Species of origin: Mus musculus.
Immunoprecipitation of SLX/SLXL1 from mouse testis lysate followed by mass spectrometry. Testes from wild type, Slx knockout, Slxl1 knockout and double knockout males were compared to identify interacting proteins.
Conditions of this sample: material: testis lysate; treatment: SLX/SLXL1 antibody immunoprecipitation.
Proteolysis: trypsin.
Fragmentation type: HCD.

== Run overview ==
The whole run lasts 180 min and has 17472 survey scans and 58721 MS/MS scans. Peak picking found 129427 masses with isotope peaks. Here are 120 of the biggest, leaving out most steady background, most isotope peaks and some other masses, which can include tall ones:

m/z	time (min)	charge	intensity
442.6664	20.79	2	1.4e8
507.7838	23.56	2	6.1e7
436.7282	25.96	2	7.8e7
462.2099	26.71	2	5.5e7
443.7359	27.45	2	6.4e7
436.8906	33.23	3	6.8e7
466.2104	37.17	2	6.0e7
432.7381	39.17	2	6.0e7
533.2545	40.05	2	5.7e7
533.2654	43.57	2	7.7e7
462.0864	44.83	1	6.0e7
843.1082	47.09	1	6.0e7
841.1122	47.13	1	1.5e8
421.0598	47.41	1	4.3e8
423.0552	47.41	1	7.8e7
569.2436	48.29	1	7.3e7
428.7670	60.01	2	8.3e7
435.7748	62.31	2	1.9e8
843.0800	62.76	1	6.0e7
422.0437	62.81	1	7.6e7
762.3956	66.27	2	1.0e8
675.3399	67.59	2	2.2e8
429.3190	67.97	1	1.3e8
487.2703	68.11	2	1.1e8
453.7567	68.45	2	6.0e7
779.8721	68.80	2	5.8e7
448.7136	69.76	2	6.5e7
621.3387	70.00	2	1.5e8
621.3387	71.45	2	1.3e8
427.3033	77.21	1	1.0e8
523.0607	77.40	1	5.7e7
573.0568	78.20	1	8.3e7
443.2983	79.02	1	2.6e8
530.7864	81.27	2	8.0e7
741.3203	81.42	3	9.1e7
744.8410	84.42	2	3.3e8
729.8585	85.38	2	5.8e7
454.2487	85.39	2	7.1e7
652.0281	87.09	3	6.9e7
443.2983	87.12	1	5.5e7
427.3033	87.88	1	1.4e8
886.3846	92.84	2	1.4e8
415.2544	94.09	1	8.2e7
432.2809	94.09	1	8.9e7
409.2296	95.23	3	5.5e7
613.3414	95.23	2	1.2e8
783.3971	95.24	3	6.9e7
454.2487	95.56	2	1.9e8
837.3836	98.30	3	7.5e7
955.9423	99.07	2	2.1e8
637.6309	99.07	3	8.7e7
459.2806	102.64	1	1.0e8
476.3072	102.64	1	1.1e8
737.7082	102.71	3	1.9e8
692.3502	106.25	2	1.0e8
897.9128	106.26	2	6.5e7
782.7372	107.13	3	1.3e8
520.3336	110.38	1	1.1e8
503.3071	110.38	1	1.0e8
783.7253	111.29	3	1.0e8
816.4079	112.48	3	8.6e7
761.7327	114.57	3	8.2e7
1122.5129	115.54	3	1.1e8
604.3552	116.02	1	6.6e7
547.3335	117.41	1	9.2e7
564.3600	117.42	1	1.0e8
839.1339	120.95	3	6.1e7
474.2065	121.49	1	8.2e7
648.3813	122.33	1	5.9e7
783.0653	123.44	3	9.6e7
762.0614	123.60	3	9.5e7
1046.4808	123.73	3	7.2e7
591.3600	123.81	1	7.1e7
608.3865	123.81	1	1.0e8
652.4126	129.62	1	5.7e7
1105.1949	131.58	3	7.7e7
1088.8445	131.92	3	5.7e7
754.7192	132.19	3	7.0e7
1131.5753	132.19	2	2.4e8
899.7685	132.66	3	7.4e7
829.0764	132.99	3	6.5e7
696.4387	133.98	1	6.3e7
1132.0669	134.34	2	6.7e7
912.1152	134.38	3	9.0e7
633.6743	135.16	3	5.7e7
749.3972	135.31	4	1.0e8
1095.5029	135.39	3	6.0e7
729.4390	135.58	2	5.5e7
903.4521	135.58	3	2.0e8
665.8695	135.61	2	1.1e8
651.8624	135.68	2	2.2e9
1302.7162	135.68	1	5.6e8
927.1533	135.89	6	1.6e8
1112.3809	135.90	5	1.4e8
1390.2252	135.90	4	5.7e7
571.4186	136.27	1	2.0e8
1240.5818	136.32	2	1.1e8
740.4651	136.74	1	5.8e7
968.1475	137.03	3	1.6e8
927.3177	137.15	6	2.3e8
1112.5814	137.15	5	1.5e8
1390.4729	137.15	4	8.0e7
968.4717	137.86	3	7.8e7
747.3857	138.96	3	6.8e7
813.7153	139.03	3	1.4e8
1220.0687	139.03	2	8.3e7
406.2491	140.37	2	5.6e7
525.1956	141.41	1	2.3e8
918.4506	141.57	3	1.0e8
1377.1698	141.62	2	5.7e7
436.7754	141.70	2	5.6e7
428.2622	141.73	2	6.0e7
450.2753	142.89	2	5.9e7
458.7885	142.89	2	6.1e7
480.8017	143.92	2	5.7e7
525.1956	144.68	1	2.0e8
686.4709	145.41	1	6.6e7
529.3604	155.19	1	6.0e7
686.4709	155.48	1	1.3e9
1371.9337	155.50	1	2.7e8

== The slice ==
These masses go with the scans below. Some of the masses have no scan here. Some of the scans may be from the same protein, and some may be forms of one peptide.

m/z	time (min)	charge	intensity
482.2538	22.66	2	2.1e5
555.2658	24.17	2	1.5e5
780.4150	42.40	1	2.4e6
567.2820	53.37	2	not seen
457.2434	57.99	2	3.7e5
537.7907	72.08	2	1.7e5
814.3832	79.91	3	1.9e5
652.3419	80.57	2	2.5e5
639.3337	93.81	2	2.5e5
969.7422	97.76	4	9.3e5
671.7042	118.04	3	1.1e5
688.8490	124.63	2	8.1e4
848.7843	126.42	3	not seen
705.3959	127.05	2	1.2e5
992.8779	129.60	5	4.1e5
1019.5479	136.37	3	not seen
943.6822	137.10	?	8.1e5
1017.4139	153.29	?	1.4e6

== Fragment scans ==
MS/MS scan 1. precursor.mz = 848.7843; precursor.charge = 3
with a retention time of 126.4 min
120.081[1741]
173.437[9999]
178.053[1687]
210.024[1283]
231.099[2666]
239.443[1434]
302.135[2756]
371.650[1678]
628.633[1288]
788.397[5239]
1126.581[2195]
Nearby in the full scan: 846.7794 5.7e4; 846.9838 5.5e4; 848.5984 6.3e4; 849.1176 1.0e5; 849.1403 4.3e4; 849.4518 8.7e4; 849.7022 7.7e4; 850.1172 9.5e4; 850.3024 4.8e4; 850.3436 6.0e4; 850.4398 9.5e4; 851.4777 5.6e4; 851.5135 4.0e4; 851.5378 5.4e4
Peak identities: 231.099 b2; 302.135 b3; 788.397 y6; 1126.581 y9
Candidate peptides:
  TEALEPVLLHSEVPQIPTQWEK (toss-up, 60%)

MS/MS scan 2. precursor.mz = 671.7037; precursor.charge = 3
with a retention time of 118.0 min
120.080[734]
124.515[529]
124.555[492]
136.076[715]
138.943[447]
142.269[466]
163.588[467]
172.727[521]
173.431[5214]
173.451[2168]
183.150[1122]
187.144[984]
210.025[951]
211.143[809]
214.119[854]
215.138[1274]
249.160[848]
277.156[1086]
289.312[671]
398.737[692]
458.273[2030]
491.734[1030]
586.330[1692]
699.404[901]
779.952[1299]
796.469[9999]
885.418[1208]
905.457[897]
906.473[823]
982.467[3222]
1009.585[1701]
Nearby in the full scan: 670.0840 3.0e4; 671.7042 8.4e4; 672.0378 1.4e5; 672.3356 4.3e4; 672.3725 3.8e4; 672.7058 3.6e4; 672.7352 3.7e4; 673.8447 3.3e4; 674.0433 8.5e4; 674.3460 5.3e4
Peak identities: 136.076 immonium Y; 183.150 internal PI-CO; 211.143 internal PI; 214.119 internal VGG; 249.160 a2; 277.156 b2; 398.737 y7^2; 458.273 y4; 586.330 y5; 699.404 y6; 796.469 y7; 905.457 b8; 1009.585 y10
Candidate peptides:
  YLMLGQQAVGGVPIQPSVR (very likely, 90%)

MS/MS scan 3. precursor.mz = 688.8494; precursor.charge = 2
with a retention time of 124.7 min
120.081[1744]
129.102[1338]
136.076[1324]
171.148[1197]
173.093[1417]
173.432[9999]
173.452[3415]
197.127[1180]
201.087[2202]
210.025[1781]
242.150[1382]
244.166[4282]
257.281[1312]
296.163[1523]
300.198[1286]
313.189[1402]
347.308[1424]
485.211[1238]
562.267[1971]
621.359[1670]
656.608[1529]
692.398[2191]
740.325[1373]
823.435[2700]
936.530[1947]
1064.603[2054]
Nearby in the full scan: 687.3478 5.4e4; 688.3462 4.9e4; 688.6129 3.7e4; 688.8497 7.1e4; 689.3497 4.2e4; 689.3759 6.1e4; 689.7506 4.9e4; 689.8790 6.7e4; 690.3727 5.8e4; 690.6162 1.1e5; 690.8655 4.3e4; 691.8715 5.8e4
Peak identities: none made
Candidate peptides: no peptide assigned

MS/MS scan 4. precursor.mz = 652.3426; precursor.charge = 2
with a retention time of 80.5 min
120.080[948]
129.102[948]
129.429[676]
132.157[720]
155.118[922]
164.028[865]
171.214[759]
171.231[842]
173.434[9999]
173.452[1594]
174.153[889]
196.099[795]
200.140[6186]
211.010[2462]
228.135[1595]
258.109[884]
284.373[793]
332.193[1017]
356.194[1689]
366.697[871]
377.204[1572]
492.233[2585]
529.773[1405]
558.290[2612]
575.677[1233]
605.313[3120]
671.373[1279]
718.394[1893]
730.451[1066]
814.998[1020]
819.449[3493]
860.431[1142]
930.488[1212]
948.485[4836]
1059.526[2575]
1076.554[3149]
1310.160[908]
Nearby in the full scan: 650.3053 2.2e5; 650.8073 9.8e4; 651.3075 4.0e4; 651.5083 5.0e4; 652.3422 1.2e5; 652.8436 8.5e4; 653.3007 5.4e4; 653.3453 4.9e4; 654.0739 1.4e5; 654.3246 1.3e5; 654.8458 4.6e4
Peak identities: 129.102 y1-H2O; 200.140 a2; 228.135 b2; 258.109 internal QE; 356.194 b3; 377.204 y3; 492.233 y4; 529.773 y9-H2O^2; 605.313 y5; 718.394 y6; 819.449 y7; 930.488 y8-H2O; 948.485 y8; 1059.526 y9-NH3; 1076.554 y9
Candidate peptides:
  NLQETLIDTEK (near certain, 99%)

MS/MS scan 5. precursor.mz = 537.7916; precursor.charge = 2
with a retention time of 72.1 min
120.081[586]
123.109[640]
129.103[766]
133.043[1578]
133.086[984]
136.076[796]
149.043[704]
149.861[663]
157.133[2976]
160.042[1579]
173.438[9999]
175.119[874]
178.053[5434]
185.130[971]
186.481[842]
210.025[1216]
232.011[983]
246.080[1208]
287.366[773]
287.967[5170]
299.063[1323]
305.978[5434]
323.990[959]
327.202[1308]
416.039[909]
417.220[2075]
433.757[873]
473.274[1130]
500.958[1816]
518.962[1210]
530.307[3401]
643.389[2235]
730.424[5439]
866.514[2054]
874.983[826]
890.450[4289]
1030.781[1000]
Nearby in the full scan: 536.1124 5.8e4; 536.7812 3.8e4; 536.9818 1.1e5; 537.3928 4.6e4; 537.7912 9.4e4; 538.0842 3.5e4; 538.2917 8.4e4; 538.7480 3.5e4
Peak identities: 133.043 immonium C(cam); 157.133 a2; 175.119 y1; 185.130 b2; 417.220 y3; 530.307 y4; 643.389 y5; 730.424 y6; 890.450 y7
Candidate peptides:
  ALC[+57.0215]SILNQR (near certain, 99%)

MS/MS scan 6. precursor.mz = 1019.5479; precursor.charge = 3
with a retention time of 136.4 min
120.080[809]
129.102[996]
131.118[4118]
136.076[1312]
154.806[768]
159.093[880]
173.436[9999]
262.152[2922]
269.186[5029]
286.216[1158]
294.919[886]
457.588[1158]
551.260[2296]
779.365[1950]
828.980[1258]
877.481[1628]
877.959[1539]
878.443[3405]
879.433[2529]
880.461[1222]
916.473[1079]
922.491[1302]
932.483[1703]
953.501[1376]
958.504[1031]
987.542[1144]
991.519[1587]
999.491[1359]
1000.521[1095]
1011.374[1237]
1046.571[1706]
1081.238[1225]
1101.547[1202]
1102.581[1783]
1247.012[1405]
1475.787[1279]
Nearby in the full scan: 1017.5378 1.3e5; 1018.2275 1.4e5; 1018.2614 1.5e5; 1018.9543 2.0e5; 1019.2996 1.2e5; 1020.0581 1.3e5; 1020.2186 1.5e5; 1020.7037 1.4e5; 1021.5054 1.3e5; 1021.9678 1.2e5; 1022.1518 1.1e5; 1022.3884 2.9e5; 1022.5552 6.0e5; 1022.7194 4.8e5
Peak identities: none made
Candidate peptides: unidentified

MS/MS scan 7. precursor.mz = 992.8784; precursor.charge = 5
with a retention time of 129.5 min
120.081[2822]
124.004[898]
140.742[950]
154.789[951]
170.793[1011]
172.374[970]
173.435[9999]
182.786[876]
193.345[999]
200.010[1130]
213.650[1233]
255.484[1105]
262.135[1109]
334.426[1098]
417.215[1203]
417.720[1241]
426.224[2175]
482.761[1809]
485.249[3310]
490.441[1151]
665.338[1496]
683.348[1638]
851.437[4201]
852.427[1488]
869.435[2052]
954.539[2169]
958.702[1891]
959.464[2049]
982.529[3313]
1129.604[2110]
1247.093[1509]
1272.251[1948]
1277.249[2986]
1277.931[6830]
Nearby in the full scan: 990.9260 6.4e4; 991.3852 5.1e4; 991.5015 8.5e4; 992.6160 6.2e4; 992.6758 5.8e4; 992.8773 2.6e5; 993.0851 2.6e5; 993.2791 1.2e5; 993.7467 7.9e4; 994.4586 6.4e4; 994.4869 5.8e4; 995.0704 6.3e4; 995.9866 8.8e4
Peak identities: none made
Candidate peptides: no confident match

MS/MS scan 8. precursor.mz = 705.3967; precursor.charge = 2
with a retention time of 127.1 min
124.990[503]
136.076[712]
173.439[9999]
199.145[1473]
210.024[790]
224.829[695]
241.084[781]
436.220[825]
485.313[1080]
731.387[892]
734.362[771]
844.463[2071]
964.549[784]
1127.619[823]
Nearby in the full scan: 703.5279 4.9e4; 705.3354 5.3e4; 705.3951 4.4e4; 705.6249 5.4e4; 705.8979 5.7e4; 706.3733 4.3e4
Peak identities: 436.220 b5-NH3; 485.313 y5; 731.387 y7; 844.463 y8
Candidate peptides:
  IGPANLLDMPLGAK (toss-up, 60%)

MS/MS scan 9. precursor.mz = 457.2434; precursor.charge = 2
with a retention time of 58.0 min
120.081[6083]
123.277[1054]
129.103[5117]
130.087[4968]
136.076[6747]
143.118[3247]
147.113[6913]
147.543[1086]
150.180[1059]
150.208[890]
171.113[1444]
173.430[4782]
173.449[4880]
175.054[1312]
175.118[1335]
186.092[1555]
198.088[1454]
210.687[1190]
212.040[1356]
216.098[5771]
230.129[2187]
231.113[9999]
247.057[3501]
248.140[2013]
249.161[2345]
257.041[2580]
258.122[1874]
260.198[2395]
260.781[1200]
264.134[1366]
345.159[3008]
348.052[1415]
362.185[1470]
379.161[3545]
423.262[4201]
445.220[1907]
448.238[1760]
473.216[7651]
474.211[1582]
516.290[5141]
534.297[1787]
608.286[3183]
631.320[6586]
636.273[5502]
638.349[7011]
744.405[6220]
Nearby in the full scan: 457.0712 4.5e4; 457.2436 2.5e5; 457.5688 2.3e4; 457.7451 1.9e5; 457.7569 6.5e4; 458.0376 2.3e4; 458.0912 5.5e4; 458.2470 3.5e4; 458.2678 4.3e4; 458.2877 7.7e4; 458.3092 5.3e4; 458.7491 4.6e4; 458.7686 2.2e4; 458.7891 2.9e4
Peak identities: none made
Candidate peptides: unidentified

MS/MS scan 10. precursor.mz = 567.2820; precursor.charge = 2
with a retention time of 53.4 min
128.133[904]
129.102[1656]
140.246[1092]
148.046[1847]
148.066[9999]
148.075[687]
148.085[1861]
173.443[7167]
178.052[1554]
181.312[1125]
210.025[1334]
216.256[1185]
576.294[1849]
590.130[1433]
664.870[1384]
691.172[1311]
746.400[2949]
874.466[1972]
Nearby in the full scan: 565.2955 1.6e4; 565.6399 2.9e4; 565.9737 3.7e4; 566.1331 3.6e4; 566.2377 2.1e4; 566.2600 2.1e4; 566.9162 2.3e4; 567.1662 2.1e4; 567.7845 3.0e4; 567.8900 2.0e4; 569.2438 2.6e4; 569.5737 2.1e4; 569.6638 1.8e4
Peak identities: 576.294 y5; 746.400 y7; 874.466 y8
Candidate peptides:
  VC[+57.0215]QGIGMVNR (very likely, 90%)

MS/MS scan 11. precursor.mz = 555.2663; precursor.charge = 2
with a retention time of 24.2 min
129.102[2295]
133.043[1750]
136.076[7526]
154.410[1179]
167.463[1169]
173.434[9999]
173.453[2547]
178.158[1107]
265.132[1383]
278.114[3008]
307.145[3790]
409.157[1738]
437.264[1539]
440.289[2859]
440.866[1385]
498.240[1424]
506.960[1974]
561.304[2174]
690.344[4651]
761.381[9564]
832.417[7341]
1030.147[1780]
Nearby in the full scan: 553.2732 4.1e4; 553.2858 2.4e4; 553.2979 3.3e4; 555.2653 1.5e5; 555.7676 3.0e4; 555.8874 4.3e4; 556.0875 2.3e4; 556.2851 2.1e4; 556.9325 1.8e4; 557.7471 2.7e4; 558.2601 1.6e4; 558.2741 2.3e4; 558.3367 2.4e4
Peak identities: 136.076 immonium Y; 278.114 b3; 498.240 y8^2; 561.304 y4; 690.344 y5; 761.381 y6; 832.417 y7
Candidate peptides:
  GGYAAEKEER (near certain, 99%)

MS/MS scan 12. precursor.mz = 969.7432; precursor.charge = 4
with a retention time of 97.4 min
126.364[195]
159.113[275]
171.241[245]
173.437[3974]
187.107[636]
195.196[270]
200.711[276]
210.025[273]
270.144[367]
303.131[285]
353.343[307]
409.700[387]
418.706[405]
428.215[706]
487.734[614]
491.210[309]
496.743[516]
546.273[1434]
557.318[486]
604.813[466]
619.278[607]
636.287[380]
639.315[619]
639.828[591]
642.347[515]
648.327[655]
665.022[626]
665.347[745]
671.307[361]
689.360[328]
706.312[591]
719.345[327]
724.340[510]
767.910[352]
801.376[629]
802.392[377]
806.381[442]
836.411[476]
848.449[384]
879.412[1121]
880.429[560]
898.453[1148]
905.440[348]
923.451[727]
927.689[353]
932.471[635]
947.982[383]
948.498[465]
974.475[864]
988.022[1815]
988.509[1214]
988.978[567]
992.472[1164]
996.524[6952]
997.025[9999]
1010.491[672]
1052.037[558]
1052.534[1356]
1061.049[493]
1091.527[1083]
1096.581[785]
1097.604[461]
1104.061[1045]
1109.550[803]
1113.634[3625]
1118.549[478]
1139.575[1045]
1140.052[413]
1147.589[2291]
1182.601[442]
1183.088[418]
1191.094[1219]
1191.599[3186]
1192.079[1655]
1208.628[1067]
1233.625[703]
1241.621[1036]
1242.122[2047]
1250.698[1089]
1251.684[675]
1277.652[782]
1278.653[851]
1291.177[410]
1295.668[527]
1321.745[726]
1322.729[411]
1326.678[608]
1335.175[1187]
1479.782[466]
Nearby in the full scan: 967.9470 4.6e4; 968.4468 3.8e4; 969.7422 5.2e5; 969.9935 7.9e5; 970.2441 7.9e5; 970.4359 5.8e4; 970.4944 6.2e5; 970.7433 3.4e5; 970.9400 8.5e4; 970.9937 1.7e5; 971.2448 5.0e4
Peak identities: none made
Candidate peptides: no peptide assigned

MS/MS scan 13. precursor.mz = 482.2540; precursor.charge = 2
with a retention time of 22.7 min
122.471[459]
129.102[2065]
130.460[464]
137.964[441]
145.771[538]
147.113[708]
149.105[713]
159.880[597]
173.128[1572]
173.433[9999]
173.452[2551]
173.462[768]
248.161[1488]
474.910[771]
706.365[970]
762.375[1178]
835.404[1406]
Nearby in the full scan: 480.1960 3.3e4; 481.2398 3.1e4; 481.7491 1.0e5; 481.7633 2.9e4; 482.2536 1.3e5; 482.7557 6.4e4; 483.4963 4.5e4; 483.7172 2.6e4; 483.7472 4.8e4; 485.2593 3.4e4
Peak identities: 129.102 y1-H2O; 147.113 y1; 248.161 y2; 706.365 y6; 835.404 y7
Candidate peptides:
  KEEISETK (near certain, 99%)

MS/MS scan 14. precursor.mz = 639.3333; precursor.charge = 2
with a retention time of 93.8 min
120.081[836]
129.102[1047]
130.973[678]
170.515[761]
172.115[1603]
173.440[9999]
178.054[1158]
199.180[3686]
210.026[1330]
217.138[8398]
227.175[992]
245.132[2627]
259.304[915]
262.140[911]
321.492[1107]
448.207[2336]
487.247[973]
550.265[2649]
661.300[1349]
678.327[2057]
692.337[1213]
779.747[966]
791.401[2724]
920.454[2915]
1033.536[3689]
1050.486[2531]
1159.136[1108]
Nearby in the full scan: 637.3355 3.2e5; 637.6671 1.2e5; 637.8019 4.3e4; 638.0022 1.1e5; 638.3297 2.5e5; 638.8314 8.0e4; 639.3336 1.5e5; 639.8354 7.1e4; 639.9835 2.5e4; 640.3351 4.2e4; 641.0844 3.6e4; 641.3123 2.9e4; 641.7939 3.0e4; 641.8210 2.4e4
Peak identities: 129.102 y1-H2O; 199.180 internal IL-CO; 217.138 a2; 227.175 internal IL; 245.132 b2; 550.265 y5; 661.300 y6-NH3; 678.327 y6; 791.401 y7; 920.454 y8; 1033.536 y9
Candidate peptides:
  MILEIQSMQGK (near certain, 99%)

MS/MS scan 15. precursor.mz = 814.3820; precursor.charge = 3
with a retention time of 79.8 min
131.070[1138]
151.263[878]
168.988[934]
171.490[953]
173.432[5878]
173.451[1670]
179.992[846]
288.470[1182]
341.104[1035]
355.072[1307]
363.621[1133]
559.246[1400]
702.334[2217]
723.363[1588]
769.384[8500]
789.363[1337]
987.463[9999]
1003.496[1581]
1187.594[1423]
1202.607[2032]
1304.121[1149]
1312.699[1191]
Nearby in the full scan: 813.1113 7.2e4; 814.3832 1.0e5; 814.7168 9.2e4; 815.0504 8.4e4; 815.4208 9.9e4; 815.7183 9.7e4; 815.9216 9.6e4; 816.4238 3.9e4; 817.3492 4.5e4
Peak identities: 559.246 b5; 702.334 y6; 769.384 b7; 789.363 y7; 987.463 y9; 1187.594 y11
Candidate peptides:
  DRGETPLPDSEGSIPTSPEAEEK (very likely, 90%)

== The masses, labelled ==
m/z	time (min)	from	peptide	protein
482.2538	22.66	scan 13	KEEISETK	Dnaaf1
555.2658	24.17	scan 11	GGYAAEKEER	Dnaaf1
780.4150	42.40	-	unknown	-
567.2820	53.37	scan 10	VC[+57.0215]QGIGMVNR	Ppil1
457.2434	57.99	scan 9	unknown	-
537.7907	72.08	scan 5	ALC[+57.0215]SILNQR	Cep85l
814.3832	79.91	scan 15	DRGETPLPDSEGSIPTSPEAEEK	Dnaaf1
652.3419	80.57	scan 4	NLQETLIDTEK	Cep85l
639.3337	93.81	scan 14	MILEIQSMQGK	Cep85l
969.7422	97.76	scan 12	unknown	-
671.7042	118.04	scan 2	YLMLGQQAVGGVPIQPSVR	Cep85l
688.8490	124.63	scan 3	unknown	-
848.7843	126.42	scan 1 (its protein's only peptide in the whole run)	TEALEPVLLHSEVPQIPTQWEK (uncertain)	Fam186b, if the peptide is right (rests on one peptide)
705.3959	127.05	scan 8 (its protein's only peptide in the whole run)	IGPANLLDMPLGAK (uncertain)	Fsip2l, if the peptide is right (rests on one peptide)
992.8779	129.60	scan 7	unknown	-
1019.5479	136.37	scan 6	unknown	-
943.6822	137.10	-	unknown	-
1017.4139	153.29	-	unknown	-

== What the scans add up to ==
- Scans 2, 4, 5 and 14: 4 peptides of Centrosomal protein of 85 kDa-like (Cep85l, A0A1W2P884). These scans cover residues 277-295, 541-551, 634-644 and 729-737 of its 806 residues.
- Scans 11, 13 and 15: 3 peptides of Dynein axonemal assembly factor 1 (Dnaaf1, Q9D2H9). These scans cover residues 34-41, 291-300 and 333-355 of its 634 residues.